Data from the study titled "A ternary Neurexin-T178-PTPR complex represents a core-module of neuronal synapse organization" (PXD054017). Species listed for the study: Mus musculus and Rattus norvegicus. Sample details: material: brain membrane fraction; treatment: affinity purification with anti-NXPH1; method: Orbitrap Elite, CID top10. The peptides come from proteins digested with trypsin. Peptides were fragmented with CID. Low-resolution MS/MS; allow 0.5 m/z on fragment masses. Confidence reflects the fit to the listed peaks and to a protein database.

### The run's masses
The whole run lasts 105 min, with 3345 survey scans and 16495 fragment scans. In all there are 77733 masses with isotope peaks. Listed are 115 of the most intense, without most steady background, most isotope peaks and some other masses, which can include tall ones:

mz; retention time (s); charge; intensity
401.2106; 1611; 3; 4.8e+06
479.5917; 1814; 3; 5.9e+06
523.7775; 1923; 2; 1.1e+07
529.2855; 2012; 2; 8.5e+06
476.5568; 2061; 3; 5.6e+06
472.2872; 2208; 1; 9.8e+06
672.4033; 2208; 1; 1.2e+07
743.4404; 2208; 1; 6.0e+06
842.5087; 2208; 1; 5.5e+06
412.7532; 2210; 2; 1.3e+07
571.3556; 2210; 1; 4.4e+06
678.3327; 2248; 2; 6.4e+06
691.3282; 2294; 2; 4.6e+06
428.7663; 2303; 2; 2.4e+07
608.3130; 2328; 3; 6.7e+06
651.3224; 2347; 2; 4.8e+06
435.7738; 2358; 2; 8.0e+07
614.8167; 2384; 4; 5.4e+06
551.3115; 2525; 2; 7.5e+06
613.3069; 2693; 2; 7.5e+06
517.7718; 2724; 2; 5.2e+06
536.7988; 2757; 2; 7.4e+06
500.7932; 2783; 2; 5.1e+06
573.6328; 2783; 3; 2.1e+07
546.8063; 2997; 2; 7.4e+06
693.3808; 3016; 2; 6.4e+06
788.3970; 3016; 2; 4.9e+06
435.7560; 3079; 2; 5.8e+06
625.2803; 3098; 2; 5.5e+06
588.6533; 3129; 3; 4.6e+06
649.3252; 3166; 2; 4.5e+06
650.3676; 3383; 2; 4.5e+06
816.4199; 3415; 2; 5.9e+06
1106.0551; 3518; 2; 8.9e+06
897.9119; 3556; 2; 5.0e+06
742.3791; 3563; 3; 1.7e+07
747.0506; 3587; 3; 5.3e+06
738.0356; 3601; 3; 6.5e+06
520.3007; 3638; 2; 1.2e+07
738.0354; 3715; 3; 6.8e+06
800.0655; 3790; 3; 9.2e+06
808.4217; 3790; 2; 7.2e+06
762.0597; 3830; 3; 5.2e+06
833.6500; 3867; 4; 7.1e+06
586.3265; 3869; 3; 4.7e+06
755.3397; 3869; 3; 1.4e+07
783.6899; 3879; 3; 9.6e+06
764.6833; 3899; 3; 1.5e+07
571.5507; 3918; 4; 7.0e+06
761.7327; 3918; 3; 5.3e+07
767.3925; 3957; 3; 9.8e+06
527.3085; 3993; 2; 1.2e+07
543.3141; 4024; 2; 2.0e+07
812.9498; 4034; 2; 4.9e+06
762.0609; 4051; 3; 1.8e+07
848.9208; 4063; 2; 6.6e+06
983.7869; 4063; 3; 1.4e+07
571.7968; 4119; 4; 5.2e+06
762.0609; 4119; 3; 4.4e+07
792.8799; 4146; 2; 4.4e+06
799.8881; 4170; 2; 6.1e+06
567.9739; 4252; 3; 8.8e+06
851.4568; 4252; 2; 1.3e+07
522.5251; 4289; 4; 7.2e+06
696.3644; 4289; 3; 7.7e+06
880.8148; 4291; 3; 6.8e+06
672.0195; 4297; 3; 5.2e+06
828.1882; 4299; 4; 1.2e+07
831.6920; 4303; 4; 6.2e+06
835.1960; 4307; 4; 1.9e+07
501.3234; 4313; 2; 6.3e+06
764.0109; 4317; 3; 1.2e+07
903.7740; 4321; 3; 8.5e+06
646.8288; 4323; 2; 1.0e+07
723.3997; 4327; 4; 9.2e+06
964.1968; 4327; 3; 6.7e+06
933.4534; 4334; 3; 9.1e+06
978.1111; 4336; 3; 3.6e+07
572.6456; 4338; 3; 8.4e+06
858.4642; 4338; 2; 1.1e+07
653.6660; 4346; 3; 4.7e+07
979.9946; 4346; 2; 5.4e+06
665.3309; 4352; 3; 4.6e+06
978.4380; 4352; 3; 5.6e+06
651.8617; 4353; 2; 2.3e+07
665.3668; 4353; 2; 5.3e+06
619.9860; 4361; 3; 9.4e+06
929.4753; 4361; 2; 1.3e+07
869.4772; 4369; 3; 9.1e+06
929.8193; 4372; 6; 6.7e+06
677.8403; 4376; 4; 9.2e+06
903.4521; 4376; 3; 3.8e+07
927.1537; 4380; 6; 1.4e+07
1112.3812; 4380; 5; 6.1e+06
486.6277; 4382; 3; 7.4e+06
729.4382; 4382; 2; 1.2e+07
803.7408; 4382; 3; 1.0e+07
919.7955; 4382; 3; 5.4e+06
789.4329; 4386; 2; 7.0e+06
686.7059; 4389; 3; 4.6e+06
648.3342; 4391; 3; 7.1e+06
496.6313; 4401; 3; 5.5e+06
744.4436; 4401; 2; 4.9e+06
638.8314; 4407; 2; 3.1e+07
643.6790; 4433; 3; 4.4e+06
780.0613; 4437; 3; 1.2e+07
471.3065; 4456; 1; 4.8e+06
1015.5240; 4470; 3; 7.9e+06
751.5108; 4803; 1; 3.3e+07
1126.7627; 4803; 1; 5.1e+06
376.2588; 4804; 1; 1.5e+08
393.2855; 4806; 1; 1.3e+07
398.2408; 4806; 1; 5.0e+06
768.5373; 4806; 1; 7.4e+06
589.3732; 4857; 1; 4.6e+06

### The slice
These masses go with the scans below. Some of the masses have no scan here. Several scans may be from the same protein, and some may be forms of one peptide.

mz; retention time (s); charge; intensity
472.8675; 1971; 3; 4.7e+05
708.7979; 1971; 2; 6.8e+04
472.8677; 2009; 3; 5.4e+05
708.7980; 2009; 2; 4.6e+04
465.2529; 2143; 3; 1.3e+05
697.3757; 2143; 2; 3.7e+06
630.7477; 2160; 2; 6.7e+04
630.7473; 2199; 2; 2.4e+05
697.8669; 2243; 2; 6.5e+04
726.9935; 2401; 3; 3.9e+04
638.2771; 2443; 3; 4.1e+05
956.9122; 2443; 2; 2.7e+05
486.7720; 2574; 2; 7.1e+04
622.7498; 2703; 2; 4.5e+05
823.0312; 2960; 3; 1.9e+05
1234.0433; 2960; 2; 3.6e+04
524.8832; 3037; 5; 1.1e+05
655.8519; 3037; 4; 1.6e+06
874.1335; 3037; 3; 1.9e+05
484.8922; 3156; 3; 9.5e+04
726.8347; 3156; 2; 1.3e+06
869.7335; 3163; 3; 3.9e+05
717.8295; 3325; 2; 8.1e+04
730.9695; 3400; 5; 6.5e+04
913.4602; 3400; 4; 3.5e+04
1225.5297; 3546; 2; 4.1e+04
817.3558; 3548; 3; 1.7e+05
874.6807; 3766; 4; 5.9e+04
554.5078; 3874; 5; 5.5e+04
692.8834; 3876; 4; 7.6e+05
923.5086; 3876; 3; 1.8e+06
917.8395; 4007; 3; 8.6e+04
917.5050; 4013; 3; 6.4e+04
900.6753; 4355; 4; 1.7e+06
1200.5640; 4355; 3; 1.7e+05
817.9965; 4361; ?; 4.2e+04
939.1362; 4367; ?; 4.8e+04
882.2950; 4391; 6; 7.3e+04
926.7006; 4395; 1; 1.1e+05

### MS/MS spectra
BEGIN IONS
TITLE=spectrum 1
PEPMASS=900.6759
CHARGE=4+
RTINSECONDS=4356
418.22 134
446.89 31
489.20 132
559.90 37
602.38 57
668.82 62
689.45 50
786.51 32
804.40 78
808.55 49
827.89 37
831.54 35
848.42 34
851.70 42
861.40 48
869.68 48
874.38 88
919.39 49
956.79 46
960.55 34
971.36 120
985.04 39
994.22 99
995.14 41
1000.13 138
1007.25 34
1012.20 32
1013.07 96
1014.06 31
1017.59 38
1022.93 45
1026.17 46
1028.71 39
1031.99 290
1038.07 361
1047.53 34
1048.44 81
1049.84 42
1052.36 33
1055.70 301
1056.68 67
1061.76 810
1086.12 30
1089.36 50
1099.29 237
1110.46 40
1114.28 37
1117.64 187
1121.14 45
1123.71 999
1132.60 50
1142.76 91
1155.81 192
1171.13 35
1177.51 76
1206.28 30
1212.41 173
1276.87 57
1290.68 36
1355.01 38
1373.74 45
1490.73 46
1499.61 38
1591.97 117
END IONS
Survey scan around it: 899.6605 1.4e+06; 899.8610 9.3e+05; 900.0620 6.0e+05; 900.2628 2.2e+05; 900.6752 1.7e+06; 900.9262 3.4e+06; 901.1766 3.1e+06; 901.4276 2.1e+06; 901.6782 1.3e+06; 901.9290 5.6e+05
Peak annotations:
418.22: y3
446.89: b8++
489.20: y4
559.90: b10++
602.38: y5
668.82: b12++
689.45: y6
804.40: y7
919.39: y8
971.36: b26+++
1000.13: b27+++
1013.07: b18++
1038.07: b28+++
1048.44: y9
1055.70: b29-H2O+++
1061.76: b29+++
1099.29: b20++
1123.71: b30+++ or y20-H2O++
1132.60: y20++
1142.76: b31+++ or y31-H2O+++
1155.81: b21++
1177.51: y10
1212.41: b22++
1290.68: y11
1499.61: b27++
1591.97: b29++
ID: RPHSLSITPEAFDSDEELGDILEEDDSLAWGR
Estimated confidence: 99%

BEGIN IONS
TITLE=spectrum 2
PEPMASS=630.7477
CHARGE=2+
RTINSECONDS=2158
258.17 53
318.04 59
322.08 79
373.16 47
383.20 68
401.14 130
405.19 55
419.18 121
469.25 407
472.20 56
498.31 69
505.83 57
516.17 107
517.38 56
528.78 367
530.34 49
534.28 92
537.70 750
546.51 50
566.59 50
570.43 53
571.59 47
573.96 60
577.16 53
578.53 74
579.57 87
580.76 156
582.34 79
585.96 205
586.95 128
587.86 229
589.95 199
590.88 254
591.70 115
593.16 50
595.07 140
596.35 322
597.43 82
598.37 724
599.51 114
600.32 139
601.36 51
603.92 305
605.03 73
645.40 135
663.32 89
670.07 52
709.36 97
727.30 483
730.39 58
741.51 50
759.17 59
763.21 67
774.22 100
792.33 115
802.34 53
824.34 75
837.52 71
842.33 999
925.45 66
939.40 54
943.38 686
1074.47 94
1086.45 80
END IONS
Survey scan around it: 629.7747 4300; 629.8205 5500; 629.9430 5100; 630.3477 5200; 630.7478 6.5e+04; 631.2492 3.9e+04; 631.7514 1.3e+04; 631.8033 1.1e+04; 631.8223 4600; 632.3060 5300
Peak annotations:
318.04: b3
322.08: y2
401.14: b4-H2O
419.18: b4
469.25: y3
472.20: y7++
516.17: b5-H2O
534.28: b5
537.70: y8++
598.37: y4
599.51: y4 isotope
663.32: b6
709.36: y5-H2O
727.30: y5
774.22: b7-H2O
792.33: b7
824.34: y6-H2O
842.33: y6
925.45: y7-H2O
939.40: b8
943.38: y7
1074.47: y8
1086.45: b9
ID: ADMTDEEFM[Oxidation]R
Estimated confidence: 99%

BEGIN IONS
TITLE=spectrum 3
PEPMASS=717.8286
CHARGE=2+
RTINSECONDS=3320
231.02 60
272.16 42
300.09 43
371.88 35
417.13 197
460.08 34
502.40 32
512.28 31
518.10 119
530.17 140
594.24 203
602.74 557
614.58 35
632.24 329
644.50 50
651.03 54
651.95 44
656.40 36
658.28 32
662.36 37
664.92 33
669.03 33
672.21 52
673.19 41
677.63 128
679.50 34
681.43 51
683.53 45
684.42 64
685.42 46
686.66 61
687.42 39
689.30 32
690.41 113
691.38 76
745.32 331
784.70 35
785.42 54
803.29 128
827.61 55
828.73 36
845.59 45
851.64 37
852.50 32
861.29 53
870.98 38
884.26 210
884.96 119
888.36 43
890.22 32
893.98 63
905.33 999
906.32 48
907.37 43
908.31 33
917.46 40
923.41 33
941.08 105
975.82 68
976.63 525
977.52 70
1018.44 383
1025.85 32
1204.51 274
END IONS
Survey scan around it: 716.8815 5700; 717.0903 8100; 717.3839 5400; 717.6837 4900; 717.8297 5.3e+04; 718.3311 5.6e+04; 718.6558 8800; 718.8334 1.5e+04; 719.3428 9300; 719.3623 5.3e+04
Peak annotations:
231.02: b2
417.13: b3
512.28: b4-H2O
518.10: y4
530.17: b4
594.24: y9-H2O++ or y9-NH3++
602.74: y9++
632.24: y5
672.21: b5-H2O
690.41: b5
745.32: y6
785.42: b6-H2O
803.29: b6
888.36: y7-NH3
905.33: y7
906.32: y7 isotope
917.46: b7
1018.44: y8
1204.51: y9
ID: TEWLC[Carbamidomethyl]LNC[Carbamidomethyl]QT[Dehydrated]K
Estimated confidence: 85%
Other possibilities: another sequence or form - 15%

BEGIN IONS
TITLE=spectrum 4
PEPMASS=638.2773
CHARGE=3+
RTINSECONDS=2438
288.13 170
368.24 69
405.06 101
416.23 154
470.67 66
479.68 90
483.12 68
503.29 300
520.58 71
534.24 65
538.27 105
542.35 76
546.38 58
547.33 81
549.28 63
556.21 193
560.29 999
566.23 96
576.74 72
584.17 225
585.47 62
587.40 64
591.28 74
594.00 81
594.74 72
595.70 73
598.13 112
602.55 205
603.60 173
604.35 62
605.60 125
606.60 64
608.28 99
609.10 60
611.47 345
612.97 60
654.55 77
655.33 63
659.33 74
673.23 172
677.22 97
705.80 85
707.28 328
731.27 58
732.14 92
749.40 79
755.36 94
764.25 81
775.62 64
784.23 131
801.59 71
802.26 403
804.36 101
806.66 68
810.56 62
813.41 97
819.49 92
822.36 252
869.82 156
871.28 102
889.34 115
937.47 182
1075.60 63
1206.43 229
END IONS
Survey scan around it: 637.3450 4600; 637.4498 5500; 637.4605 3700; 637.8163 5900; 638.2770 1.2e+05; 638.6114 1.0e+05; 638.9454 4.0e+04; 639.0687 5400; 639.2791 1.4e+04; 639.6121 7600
Peak annotations:
288.13: y2
416.23: y3
479.68: b9-H2O++
483.12: b4-H2O
503.29: y4
542.35: y5-H2O
546.38: b10++
547.33: y10-H2O++
556.21: y10++
560.29: y5
584.17: b5-H2O
594.74: b11-H2O++
673.23: b6
677.22: b12++
705.80: b13++
707.28: y6
749.40: b14++
755.36: y14-H2O++
764.25: y14++
784.23: b7-H2O
802.26: b7
804.36: y7-H2O or b15-H2O++
813.41: b15++
819.49: y15-H2O++
822.36: y7
869.82: b16++
871.28: b8-H2O
889.34: b8
937.47: y8
1206.43: b11
ID: EQQDTAESSDDFGSQLR
Estimated confidence: 99%

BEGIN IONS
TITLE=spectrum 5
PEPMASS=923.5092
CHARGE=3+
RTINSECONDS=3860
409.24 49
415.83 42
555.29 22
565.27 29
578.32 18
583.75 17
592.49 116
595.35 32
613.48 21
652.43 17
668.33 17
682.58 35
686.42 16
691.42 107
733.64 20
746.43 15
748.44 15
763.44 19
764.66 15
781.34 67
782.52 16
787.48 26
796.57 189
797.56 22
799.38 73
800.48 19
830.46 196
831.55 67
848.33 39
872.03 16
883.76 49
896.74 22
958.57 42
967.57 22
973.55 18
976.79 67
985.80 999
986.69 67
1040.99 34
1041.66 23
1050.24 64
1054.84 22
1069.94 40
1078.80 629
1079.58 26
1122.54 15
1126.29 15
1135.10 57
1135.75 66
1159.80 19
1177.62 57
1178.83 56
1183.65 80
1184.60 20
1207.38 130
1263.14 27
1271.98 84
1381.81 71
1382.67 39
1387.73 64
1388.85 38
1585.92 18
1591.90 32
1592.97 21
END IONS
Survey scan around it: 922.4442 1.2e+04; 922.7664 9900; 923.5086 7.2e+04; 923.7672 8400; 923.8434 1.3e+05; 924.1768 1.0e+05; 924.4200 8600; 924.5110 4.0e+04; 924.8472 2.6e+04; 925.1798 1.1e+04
Peak annotations:
409.24: y3
415.83: y8++
565.27: y5
592.49: y11++
595.35: b6-H2O
613.48: b6
691.42: y13++
781.34: b8-H2O
782.52: b8-H2O isotope
787.48: y15-H2O++
796.57: y15++
799.38: b8
800.48: b8 isotope
830.46: y8
831.55: y8 isotope
958.57: y9
967.57: b10
985.80: y19++
1050.24: y20++
1078.80: y21++
1135.10: y22++
1177.62: b12
1183.65: y11
1184.60: y11 isotope
1207.38: y24++
1271.98: y25++
1381.81: y13
1382.67: y13 isotope
1387.73: b14
1388.85: b14 isotope
1585.92: b16
1591.90: y15
1592.97: y15 isotope
ID: LLEGSLGEPAPLPLPTPQQPPAGVPHR
Estimated confidence: 99%

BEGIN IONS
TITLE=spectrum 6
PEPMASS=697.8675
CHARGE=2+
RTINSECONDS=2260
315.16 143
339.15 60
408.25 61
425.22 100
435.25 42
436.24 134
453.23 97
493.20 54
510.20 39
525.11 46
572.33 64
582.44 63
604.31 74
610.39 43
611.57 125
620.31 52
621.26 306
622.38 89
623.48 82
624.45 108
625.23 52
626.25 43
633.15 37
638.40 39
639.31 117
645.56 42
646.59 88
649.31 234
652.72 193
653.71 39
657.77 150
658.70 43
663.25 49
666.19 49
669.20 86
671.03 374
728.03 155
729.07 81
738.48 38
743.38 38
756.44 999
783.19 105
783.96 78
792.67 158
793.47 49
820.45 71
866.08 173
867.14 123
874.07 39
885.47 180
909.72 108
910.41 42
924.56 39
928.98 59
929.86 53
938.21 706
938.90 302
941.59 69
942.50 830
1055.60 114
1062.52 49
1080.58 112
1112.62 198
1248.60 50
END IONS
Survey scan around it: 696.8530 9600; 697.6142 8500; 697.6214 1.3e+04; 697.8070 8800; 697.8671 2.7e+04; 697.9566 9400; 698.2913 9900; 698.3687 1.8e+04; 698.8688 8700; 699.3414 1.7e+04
Peak annotations:
315.16: y3
425.22: a5
435.25: b5-H2O
436.24: b5-NH3
453.23: b5
493.20: b6-NH3
510.20: b6
572.33: y6
621.26: b7-H2O or y13++
639.31: b7
738.48: y8-H2O
756.44: y8
885.47: y9
924.56: y10-H2O
942.50: y10
1055.60: y11
1062.52: b12-H2O
1080.58: b12
1112.62: y12
1248.60: b14
ID: GPQGLGQ[Deamidated]PSGSLPAK
Estimated confidence: 99%

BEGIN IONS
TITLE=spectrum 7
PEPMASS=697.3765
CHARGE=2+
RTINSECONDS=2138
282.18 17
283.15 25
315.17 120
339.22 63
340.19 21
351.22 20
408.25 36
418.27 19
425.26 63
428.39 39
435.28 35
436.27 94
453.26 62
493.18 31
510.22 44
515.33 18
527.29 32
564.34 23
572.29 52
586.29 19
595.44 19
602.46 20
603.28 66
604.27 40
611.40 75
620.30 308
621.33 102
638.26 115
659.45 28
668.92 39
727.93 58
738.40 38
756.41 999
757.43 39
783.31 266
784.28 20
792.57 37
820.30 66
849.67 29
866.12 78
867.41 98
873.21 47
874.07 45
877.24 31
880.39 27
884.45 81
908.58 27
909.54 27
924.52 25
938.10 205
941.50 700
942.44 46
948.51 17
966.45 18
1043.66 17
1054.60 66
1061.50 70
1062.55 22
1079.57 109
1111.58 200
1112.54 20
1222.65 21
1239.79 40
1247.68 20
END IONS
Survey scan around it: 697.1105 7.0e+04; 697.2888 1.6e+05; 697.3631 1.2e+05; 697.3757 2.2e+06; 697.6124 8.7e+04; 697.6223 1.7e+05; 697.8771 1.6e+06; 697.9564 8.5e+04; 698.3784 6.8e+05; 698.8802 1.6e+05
Compared with scan 6, the neutral mass is about 0.98 Da lighter. Shared peaks include scan 6's b5, b6, y3, y6 and y8.
Peak annotations:
283.15: b3
315.17: y3
425.26: a5
428.39: y4
435.28: b5-H2O
436.27: b5-NH3
453.26: b5
493.18: b6-NH3
510.22: b6
515.33: y5
572.29: y6
620.30: y13++ or b7-H2O
638.26: b7
659.45: y7
668.92: y14++
738.40: y8-H2O
756.41: y8
757.43: y8 isotope
867.41: y9-NH3
884.45: y9
924.52: y10-NH3
941.50: y10
942.44: y10 isotope
948.51: b11-H2O
966.45: b11
1054.60: y11
1061.50: b12-H2O
1079.57: b12
1111.58: y12
1112.54: y12 isotope
1222.65: y13-NH3
1239.79: y13
1247.68: b14
ID: GPQGLGQPSGSLPAK
Estimated confidence: 99%

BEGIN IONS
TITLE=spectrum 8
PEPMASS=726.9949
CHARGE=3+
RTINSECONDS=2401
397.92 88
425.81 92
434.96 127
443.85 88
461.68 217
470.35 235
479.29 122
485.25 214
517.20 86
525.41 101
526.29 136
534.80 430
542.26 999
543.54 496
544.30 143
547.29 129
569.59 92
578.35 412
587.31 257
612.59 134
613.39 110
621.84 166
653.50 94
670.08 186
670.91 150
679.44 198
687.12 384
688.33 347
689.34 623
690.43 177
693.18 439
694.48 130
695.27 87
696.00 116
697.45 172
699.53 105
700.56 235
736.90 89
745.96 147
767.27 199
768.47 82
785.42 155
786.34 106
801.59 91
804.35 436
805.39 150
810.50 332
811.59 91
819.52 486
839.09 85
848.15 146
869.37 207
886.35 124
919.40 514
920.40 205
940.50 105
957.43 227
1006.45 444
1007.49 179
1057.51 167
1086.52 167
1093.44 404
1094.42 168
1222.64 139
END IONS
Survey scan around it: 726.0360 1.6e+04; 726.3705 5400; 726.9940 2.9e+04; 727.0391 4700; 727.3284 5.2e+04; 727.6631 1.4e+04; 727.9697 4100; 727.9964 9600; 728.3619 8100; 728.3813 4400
Peak annotations:
443.85: b7++
479.29: b8++
485.25: y4
534.80: b9-H2O++
542.26: y5 or b4
543.54: b9++
547.29: y10++
578.35: b10-H2O++
587.31: b10++
621.84: b11-H2O++
679.44: b12-H2O++
689.34: y6
690.43: y6 isotope
736.90: b13-H2O++
745.96: b13++
767.27: b6-H2O
768.47: b6-H2O isotope
785.42: b6
804.35: y7
805.39: y7 isotope
810.50: b14-H2O++ or y15-H2O++
819.52: y15++ or b14++
848.15: b15++
869.37: b7-NH3
886.35: b7
919.40: y8
920.40: y8 isotope
957.43: b8
1006.45: y9
1007.49: y9 isotope
1086.52: b9
1093.44: y10
1094.42: y10 isotope
1222.64: y11
ID: QREQQDTAESSDDFGS[Dehydrated]QLR
Estimated confidence: 80%
Other possibilities: another sequence or form - 20%

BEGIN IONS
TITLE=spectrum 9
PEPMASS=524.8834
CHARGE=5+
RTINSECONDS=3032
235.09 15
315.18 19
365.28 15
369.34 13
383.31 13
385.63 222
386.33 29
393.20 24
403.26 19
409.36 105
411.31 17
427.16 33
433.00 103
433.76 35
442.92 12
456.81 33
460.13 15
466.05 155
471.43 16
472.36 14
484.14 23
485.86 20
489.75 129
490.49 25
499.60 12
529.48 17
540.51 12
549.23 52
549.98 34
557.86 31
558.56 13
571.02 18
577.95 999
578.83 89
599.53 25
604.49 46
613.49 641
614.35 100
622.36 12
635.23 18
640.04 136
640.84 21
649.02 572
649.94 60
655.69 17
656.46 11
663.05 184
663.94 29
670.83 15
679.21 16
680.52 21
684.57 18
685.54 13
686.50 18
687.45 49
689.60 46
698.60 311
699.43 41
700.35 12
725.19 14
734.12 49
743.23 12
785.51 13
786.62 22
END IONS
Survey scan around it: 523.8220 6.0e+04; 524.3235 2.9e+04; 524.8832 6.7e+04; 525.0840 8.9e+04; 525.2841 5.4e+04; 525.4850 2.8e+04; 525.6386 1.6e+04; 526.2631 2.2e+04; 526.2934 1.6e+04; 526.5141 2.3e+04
Peak annotations:
385.63: y6++
466.05: y13+++
577.95: y10++
613.49: b12++ or y11++
640.04: b13-H2O++
649.02: b13++
663.05: y12++
698.60: y13++ or b14++
734.12: b15++
ID: VGSSLRPSLEAQAVAPSAEWSKPPR
Estimated confidence: 90%

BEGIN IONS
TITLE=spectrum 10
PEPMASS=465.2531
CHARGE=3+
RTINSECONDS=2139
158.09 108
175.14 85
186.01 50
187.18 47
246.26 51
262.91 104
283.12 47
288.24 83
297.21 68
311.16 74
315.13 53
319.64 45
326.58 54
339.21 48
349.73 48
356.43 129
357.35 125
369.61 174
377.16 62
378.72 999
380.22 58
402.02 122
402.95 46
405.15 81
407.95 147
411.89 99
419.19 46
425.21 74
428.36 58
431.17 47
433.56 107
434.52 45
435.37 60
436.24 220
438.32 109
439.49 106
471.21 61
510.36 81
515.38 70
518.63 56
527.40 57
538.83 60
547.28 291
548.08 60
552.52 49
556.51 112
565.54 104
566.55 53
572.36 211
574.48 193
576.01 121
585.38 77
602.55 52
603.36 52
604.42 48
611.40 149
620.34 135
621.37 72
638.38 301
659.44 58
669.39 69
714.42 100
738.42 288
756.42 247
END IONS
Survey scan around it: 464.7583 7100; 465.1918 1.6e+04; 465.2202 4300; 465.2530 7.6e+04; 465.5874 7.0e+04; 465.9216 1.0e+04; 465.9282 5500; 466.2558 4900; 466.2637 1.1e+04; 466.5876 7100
Same neutral mass as scan 7, at another charge and at about the same time. Recurring here: that scan's b6, b7, y3, y4, y5, y6, y7 and y8.
Peak annotations:
158.09: y3++
283.12: b3
297.21: y3-H2O
315.13: y3
378.72: y8++
411.89: b9++
428.36: y4
436.24: b5-NH3
510.36: b6
515.38: y5
556.51: y12++
572.36: y6
620.34: y13++ or b7-H2O
638.38: b7
659.44: y7
756.42: y8
ID: GPQGLGQPSGSLPAK
Estimated confidence: 99%

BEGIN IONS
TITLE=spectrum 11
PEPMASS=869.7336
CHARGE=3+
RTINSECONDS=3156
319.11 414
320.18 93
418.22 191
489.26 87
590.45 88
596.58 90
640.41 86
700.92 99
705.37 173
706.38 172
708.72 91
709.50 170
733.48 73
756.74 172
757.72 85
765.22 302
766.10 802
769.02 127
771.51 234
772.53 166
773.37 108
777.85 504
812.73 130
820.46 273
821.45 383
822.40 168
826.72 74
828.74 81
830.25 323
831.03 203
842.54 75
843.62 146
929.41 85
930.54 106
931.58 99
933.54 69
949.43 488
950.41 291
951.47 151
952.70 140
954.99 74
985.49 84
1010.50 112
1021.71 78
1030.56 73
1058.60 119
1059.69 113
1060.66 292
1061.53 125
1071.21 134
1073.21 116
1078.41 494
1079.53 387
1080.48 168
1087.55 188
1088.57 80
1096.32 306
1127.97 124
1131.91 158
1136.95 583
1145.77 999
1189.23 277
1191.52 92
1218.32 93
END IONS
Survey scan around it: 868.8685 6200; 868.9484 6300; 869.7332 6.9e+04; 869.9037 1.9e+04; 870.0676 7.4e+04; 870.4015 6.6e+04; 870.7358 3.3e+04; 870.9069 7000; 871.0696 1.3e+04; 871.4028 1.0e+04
Peak annotations:
319.11: y3
418.22: y4
489.26: y5
590.45: y6
596.58: y11++
640.41: b5
705.37: y7
708.72: b12++
765.22: b13++
771.51: b6
820.46: y8
830.25: b14++
929.41: b8
949.43: y9
950.41: y9 isotope
1030.56: a9
1058.60: b9
1078.41: y10
1079.53: y10 isotope
1191.52: y11
ID: RQILEMSAEEDNLEEDDTAVSGR
Estimated confidence: 99%

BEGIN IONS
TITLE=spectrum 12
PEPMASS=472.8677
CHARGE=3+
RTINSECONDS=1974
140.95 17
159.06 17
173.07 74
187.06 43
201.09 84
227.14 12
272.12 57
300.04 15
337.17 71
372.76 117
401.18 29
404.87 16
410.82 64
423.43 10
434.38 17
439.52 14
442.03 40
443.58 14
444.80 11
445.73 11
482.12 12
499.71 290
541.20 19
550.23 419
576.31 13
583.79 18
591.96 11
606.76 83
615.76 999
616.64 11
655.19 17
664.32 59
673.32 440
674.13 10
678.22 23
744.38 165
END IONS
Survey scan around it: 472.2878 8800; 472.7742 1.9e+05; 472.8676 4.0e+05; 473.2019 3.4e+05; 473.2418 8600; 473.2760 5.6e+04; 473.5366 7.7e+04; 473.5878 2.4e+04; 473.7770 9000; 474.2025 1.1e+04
Peak annotations:
187.06: b2
401.18: b4-H2O
442.03: y6++
499.71: y7++
550.23: y8++
606.76: y9-H2O++
615.76: y9++
664.32: y10-H2O++
673.32: y10++
ID: ADMTDEEFM[Oxidation]RR
Estimated confidence: 99%

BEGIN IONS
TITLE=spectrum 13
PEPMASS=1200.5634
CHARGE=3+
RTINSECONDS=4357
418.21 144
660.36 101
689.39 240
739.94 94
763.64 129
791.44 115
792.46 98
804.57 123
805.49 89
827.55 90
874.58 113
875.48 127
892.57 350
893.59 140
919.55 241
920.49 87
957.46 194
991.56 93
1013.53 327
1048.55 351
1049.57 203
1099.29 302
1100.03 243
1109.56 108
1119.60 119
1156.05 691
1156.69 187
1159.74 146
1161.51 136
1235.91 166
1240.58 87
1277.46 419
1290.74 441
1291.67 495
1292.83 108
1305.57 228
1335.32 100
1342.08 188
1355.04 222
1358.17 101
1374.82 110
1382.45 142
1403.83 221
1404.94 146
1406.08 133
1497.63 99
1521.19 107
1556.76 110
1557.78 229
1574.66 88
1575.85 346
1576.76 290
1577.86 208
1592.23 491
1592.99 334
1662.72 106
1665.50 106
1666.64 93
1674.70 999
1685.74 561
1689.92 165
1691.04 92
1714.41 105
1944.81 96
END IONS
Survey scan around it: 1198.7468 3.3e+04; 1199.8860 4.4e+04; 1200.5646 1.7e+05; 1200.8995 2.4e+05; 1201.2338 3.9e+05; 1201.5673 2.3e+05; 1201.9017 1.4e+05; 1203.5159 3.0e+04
The same neutral mass as scan 1, in a different charge state and at about the same time. Recurring here: that scan's b20++, b29++, y3, y6, y7, y8, y9 and y11.
Peak annotations:
418.21: y3
689.39: y6
791.44: b7
804.57: y7
827.55: b15++
874.58: b8-H2O
875.48: b8-NH3
892.57: b8
893.59: b8 isotope
919.55: y8
920.49: y8 isotope
1048.55: y9
1049.57: y9 isotope
1099.29: b20++
1290.74: y11
1355.04: y24++
1403.83: y12
1404.94: y12 isotope
1557.78: y14-H2O
1575.85: y14
1576.76: y14 isotope
1592.23: b29++
ID: RPHSLSITPEAFDSDEELGDILEEDDSLAWGR
Estimated confidence: 90%

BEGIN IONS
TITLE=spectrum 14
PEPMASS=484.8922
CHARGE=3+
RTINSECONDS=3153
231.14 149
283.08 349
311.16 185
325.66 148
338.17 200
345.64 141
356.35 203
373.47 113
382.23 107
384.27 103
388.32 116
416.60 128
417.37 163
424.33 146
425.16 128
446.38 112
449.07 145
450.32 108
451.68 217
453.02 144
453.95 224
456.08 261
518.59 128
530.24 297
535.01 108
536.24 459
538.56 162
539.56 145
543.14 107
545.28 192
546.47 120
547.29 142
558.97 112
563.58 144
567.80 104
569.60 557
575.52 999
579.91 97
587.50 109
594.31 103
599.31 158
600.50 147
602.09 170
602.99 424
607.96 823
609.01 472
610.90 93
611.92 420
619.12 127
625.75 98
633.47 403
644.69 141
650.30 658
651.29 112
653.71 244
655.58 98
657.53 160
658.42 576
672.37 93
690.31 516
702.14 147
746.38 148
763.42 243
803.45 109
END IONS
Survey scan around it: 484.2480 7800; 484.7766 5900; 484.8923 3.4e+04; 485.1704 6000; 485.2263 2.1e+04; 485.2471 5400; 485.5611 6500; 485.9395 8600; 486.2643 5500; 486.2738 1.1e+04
Relative to scan 3, the neutral mass is about 18.01 Da heavier. The peaks in common include scan 3's b2, b4, b5 and b6. Moved by the same mass, divided by the ion's charge: scan 3's y4 to 536.24, y5 to 650.30, y6 to 763.42, y9++ to 611.92.
Peak annotations:
231.14: b2
325.66: y5++
345.64: b5++
382.23: y6++
530.24: b4
536.24: y4
602.99: y9-H2O++ or b9++
611.92: y9++
650.30: y5
651.29: y5 isotope
690.31: b5
763.42: y6
803.45: b6
ID: TEWLC[Carbamidomethyl]LNC[Carbamidomethyl]QTK
Estimated confidence: 99%

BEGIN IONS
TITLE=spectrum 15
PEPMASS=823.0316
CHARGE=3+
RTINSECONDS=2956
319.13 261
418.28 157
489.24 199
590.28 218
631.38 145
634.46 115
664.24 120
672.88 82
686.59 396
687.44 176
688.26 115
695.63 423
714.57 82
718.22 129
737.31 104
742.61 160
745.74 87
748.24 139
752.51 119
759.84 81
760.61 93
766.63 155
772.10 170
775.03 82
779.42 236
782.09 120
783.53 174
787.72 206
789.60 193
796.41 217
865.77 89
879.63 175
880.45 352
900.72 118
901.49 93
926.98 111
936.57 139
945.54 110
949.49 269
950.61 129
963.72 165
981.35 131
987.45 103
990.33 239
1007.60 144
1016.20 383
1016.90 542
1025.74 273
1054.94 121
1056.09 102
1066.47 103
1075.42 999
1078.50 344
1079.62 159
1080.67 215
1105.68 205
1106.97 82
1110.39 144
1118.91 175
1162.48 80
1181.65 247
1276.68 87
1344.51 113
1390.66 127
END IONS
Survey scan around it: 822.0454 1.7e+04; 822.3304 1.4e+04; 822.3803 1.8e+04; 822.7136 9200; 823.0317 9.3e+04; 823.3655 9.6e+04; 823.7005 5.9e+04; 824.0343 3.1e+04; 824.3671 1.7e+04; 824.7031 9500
Relative to scan 11, this peptide measures about 140.11 Da lighter. The peaks in common include that scan's y3, y4, y5, y6, y9 and y10. Moved by the same mass, divided by the ion's charge: that scan's b6 to 631.38 (b5 here), b13++ to 695.63 (b12++ here), b14++ to 759.84 (b13++ here).
Peak annotations:
319.13: y3
418.28: y4
489.24: y5
590.28: y6
631.38: b5
686.59: b12-H2O++
695.63: b12++
759.84: b13++
949.49: y9
950.61: y9 isotope
1016.90: b18-H2O++
1025.74: b18++
1075.42: b19++
1078.50: y10
1079.62: y10 isotope
1162.48: b10
1276.68: b11
ID: QILEM[Oxidation]SAEEDNLEEDDTAVSGR
Estimated confidence: 99%

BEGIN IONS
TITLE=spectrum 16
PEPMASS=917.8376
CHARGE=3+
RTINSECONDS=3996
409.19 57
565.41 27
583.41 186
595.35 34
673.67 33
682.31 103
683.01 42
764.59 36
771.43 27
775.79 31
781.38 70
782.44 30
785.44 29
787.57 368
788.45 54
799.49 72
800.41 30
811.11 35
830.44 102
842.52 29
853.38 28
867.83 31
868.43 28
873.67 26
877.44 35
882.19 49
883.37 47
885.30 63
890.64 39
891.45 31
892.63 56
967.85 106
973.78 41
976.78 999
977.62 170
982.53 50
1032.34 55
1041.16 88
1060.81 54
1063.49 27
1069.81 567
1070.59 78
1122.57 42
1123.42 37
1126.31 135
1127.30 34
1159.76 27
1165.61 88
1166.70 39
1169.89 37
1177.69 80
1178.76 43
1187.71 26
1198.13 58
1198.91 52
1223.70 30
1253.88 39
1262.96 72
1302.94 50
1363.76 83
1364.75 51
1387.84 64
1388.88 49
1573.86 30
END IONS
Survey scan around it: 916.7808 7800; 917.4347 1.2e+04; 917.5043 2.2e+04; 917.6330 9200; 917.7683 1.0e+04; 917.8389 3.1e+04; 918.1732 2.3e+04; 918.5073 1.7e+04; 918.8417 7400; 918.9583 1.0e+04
Peak annotations:
409.19: y3
565.41: y5
595.35: b6-H2O
683.01: y13++
781.38: b8-H2O
782.44: b8-H2O isotope
787.57: y15++
799.49: b8
800.41: b8 isotope
830.44: y8
967.85: b10 or y19-H2O++
976.78: y19++
1069.81: y10
1126.31: y22++
1159.76: b12-H2O
1177.69: b12
1178.76: b12 isotope
1387.84: b14
1388.88: b14 isotope
ID: LLEGSLGEPAPLPLPTPQQ[Ammonia-loss]PPAGVPHR
Estimated confidence: 30%
Other possibilities: LLEGSLGEPAPLPLPTPQ[Ammonia-loss]QPPAGVPHR - 30%; another sequence or form - 40%
Localization is not certain.

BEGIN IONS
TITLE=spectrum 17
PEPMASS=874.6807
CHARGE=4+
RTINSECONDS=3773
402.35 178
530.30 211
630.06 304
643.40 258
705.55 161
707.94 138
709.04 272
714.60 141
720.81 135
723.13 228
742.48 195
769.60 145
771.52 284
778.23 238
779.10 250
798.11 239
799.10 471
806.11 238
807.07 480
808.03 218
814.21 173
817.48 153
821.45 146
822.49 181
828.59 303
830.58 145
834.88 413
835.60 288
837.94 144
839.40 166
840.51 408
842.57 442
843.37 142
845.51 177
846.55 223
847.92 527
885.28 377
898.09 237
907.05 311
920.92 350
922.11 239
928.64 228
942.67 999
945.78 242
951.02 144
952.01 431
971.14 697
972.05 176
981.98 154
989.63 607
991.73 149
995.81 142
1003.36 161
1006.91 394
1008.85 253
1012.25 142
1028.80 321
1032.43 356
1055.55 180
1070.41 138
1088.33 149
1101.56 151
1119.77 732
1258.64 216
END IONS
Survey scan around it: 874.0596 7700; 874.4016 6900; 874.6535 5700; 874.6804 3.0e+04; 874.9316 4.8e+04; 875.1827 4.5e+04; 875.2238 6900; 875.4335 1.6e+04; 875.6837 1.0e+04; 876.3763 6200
Peak annotations:
402.35: y4
530.30: y5
630.06: y13++
643.40: y6
714.60: y7
742.48: b13++
771.52: y8
799.10: b14++
807.07: y17++
842.57: y18++ or b15++
907.05: y19++ or b16++
942.67: b17++
952.01: b28+++
971.14: b18++
989.63: b29+++
1006.91: y21++
1032.43: b30+++
1119.77: b21++
1258.64: y13
ID: RLPHN[Deamidated]ATTGYEELLSEAGPAEPTDSSGALQGGLR
Estimated confidence: 70%
Other possibilities: another sequence or form - 30%

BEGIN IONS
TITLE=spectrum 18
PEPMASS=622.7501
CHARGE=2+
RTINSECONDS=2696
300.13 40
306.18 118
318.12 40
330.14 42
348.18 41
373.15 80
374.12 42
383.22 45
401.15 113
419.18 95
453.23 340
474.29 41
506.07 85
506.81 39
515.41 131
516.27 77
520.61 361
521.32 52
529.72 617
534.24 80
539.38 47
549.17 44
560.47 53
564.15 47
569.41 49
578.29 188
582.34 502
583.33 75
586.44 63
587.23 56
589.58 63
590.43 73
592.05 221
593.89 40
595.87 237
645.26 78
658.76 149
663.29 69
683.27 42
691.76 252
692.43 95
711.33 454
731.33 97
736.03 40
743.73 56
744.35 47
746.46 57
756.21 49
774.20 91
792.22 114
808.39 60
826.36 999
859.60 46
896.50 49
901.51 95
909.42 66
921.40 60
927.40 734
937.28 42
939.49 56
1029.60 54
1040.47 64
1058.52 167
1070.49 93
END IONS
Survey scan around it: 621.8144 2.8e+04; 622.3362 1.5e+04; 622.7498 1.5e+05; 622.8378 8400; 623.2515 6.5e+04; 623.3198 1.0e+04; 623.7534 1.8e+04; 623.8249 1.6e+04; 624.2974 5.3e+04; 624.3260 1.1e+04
Compared with scan 2, this peptide measures about 16.00 Da lighter. Recurring here: scan 2's b3, b4, b5, b6, b7 and b8. Moved by the same mass: that scan's b9 to 1070.49, y2 to 306.18, y3 to 453.23, y4 to 582.34, y5 to 711.33.
Peak annotations:
300.13: b3-H2O
306.18: y2
318.12: b3
401.15: b4-H2O
419.18: b4
453.23: y3
529.72: y8++
534.24: b5
578.29: y9-H2O++
582.34: y4
583.33: y4 isotope
645.26: b6-H2O
663.29: b6
711.33: y5
774.20: b7-H2O
792.22: b7
808.39: y6-H2O
826.36: y6
909.42: y7-H2O
921.40: b8-H2O
927.40: y7
939.49: b8
1040.47: y8-H2O
1058.52: y8
1070.49: b9
ID: ADMTDEEFMR
Estimated confidence: 99%

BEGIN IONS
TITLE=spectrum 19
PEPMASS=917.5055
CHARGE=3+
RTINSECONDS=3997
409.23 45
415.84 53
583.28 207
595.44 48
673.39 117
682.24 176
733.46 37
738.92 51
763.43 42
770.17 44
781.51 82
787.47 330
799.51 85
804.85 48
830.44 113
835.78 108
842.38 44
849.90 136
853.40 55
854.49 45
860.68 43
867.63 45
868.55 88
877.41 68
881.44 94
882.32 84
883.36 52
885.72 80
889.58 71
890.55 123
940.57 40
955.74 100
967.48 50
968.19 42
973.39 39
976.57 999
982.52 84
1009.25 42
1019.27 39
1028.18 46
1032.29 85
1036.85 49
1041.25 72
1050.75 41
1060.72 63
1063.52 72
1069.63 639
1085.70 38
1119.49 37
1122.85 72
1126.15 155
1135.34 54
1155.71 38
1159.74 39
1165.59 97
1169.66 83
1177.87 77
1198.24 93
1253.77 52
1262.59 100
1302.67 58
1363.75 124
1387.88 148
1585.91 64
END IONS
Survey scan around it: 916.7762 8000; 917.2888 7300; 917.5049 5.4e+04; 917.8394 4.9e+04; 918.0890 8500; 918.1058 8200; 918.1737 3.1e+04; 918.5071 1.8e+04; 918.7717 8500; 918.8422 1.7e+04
Peak annotations: nothing assigned
ID: unknown

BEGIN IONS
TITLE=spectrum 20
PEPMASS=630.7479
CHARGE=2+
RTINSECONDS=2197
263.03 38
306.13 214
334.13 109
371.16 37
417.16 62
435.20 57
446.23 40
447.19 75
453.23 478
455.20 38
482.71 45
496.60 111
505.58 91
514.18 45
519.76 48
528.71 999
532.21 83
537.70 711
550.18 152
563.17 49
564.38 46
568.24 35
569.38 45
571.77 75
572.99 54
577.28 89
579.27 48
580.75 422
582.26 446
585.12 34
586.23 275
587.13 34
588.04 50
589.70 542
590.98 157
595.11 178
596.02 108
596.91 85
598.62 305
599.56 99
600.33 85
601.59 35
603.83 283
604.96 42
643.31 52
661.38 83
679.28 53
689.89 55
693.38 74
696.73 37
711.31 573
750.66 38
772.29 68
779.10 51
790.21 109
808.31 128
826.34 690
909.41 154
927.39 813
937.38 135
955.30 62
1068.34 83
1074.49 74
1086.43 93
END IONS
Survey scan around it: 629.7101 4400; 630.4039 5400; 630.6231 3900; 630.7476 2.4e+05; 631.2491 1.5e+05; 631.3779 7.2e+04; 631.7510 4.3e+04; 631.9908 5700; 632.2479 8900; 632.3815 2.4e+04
Same precursor as scan 2. A modification may sit on another residue here, which would move the fragments between the two sites. Recurring here: that scan's b9, y8 and y8++.
Peak annotations:
306.13: y2 or a3
334.13: b3
417.16: b4-H2O
453.23: y3
532.21: b5-H2O
537.70: y8++
550.18: b5
582.26: y4
586.23: y9-H2O++
679.28: b6
693.38: y5-H2O
711.31: y5
790.21: b7-H2O
808.31: b7
826.34: y6
909.41: y7-H2O
927.39: y7
937.38: b8-H2O
955.30: b8
1068.34: b9-H2O
1074.49: y8
1086.43: b9
ID: ADM[Oxidation]TDEEFMR
Estimated confidence: 99%

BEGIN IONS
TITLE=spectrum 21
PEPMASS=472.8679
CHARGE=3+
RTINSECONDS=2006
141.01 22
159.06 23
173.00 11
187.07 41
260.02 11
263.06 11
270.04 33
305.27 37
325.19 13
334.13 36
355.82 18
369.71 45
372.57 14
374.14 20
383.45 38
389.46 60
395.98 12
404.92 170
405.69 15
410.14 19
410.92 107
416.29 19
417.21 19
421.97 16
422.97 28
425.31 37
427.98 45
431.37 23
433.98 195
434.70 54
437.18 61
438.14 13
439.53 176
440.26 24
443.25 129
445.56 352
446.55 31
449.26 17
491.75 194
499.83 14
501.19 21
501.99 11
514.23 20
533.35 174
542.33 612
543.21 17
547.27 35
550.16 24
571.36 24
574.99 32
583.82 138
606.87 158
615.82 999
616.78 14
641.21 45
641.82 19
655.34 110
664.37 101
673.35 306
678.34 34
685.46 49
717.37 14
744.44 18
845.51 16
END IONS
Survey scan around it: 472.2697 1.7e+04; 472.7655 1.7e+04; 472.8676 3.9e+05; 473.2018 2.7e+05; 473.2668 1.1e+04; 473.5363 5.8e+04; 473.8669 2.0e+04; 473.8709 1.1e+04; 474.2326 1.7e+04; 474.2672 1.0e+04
Same precursor as scan 12. A modification may sit on another residue here, which would move the fragments between the two sites. The peaks in common include scan 12's b2, y9++ and y10++.
Peak annotations:
159.06: a2
187.07: b2
305.27: y4++
334.13: b3
369.71: y5++
404.92: b7++
410.92: y9+++
433.98: y6++
491.75: y7++
533.35: y8-H2O++
542.33: y8++
550.16: b5
606.87: y9-H2O++
615.82: y9++
664.37: y10-H2O++
673.35: y10++
ID: ADM[Oxidation]TDEEFMRR
Estimated confidence: 99%

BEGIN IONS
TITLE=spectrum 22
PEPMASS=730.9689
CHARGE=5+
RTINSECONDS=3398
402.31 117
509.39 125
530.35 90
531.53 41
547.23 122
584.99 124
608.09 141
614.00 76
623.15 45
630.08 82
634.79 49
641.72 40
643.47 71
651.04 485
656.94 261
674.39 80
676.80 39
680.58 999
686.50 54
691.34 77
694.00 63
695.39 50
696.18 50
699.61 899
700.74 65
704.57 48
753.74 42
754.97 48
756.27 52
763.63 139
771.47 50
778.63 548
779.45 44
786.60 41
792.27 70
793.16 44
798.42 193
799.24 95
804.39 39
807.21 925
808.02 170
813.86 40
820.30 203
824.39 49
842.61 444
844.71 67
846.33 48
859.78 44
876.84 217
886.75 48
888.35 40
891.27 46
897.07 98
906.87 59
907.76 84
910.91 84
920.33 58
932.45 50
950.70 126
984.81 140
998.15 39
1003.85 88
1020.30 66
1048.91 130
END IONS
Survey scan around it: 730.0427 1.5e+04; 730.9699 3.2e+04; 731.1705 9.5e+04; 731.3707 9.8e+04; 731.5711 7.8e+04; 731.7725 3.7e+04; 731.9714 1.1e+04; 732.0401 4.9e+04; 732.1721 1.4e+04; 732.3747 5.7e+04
Peak annotations:
402.31: y4
530.35: y5
531.53: y5 isotope
630.08: y13++
656.94: b17+++
680.58: b18+++
699.61: b19+++
763.63: b13++
771.47: y8
778.63: y16++
807.21: y17++
820.30: b14++
842.61: y18++
876.84: b15++
950.70: y20++
984.81: b17++
1003.85: b29+++
1048.91: b19++
ID: RRLPHNATTGYEELLSEAGPAEPTDSSGALQGGLR
Estimated confidence: 90%

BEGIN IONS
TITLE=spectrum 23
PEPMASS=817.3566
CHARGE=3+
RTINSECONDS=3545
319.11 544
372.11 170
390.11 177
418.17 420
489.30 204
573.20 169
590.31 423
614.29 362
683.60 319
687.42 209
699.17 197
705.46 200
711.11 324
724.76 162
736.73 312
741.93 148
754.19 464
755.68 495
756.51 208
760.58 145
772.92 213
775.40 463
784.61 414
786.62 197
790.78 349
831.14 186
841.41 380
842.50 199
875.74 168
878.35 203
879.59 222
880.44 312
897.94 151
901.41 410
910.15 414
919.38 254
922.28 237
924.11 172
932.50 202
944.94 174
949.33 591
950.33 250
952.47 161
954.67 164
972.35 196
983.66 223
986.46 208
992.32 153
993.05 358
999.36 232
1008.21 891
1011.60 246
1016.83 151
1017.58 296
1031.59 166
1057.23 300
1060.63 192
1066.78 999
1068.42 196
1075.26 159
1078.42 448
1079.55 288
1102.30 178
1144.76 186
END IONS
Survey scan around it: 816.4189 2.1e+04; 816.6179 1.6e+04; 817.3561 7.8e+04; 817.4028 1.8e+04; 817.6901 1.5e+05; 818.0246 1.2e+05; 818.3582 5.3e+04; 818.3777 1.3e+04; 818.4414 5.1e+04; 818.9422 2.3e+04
Against scan 15, the neutral mass is about 17.03 Da lighter. Recurring here: scan 15's y3, y4, y5, y6, y9 and y10. Shifted by that mass, divided by the ion's charge: scan 15's b5 to 614.29, b18++ to 1016.83, b19++ to 1066.78.
Peak annotations:
319.11: y3
418.17: y4
489.30: y5
573.20: b10++ or y6-NH3
590.31: y6
614.29: b5
705.46: y7
711.11: y13++
775.40: y14++
901.41: b8
919.38: y17++
949.33: y9
950.33: y9 isotope
972.35: b17-H2O++
992.32: y18++
1016.83: b18++
1057.23: y19++
1066.78: b19++
1078.42: y10
1079.55: y10 isotope
ID: [Gln->pyro-Glu]-QILEM[Oxidation]SAEEDNLEEDDTAVSGR
Estimated confidence: 99%

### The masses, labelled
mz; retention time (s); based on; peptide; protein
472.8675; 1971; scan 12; ADMTDEEFM[Oxidation]RR; Bsn
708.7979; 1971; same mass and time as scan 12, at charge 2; ADMTDEEFM[Oxidation]RR; Bsn
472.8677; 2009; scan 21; ADM[Oxidation]TDEEFMRR; Bsn
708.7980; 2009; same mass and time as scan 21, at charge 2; ADM[Oxidation]TDEEFMRR; Bsn
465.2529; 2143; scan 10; GPQGLGQPSGSLPAK; Bsn
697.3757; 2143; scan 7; GPQGLGQPSGSLPAK; Bsn
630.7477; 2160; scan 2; ADMTDEEFM[Oxidation]R; Bsn
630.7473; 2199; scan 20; ADM[Oxidation]TDEEFMR; Bsn
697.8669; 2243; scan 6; GPQGLGQ[Deamidated]PSGSLPAK; Bsn
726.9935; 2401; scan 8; QREQQDTAESSDDFGS[Dehydrated]QLR (uncertain); Bsn, if the peptide is right
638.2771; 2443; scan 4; EQQDTAESSDDFGSQLR; Bsn
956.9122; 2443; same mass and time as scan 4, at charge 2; EQQDTAESSDDFGSQLR; Bsn
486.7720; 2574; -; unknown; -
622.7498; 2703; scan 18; ADMTDEEFMR; Bsn
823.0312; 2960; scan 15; QILEM[Oxidation]SAEEDNLEEDDTAVSGR; Bsn
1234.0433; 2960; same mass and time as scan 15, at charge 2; QILEM[Oxidation]SAEEDNLEEDDTAVSGR; Bsn
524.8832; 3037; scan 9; VGSSLRPSLEAQAVAPSAEWSKPPR; Bsn
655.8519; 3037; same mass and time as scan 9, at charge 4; VGSSLRPSLEAQAVAPSAEWSKPPR; Bsn
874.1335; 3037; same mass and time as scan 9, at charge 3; VGSSLRPSLEAQAVAPSAEWSKPPR; Bsn
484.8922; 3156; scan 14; TEWLC[Carbamidomethyl]LNC[Carbamidomethyl]QTK; Bsn
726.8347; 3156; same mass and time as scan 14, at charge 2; TEWLC[Carbamidomethyl]LNC[Carbamidomethyl]QTK; Bsn
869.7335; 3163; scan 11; RQILEMSAEEDNLEEDDTAVSGR; Bsn
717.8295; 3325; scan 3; TEWLC[Carbamidomethyl]LNC[Carbamidomethyl]QT[Dehydrated]K; Bsn
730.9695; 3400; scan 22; RRLPHNATTGYEELLSEAGPAEPTDSSGALQGGLR; Bsn
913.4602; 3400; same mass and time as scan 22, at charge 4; RRLPHNATTGYEELLSEAGPAEPTDSSGALQGGLR; Bsn
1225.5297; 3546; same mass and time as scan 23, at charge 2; [Gln->pyro-Glu]-QILEM[Oxidation]SAEEDNLEEDDTAVSGR; Bsn
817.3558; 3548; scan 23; [Gln->pyro-Glu]-QILEM[Oxidation]SAEEDNLEEDDTAVSGR; Bsn
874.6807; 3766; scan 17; RLPHN[Deamidated]ATTGYEELLSEAGPAEPTDSSGALQGGLR (uncertain); Bsn, if the peptide is right
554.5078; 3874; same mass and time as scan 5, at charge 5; LLEGSLGEPAPLPLPTPQQPPAGVPHR; Bsn
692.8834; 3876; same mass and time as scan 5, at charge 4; LLEGSLGEPAPLPLPTPQQPPAGVPHR; Bsn
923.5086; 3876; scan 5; LLEGSLGEPAPLPLPTPQQPPAGVPHR; Bsn
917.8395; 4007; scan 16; LLEGSLGEPAPLPLPTPQQ[Ammonia-loss]PPAGVPHR (only a guess); Bsn, if the peptide is right
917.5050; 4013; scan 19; unknown; -
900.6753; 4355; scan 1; RPHSLSITPEAFDSDEELGDILEEDDSLAWGR; Bsn
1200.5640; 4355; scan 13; RPHSLSITPEAFDSDEELGDILEEDDSLAWGR; Bsn
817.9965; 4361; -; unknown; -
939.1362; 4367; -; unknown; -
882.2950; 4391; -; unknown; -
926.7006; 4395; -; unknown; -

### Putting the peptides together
- Scans 1, 2, 3, 4, 5, 6, 7, 9, 10, 11, 12, 13, 14, 15, 18, 20, 21, 22 and 23: 11 peptides of Protein bassoon (Bsn, O88737). These scans cover residues 507-517, 519-545, 556-570, 740-764, 776-807, 810-826, 849-881 and 905-939 of its 3942 residues. Scans 8, 16 and 17 may belong here too.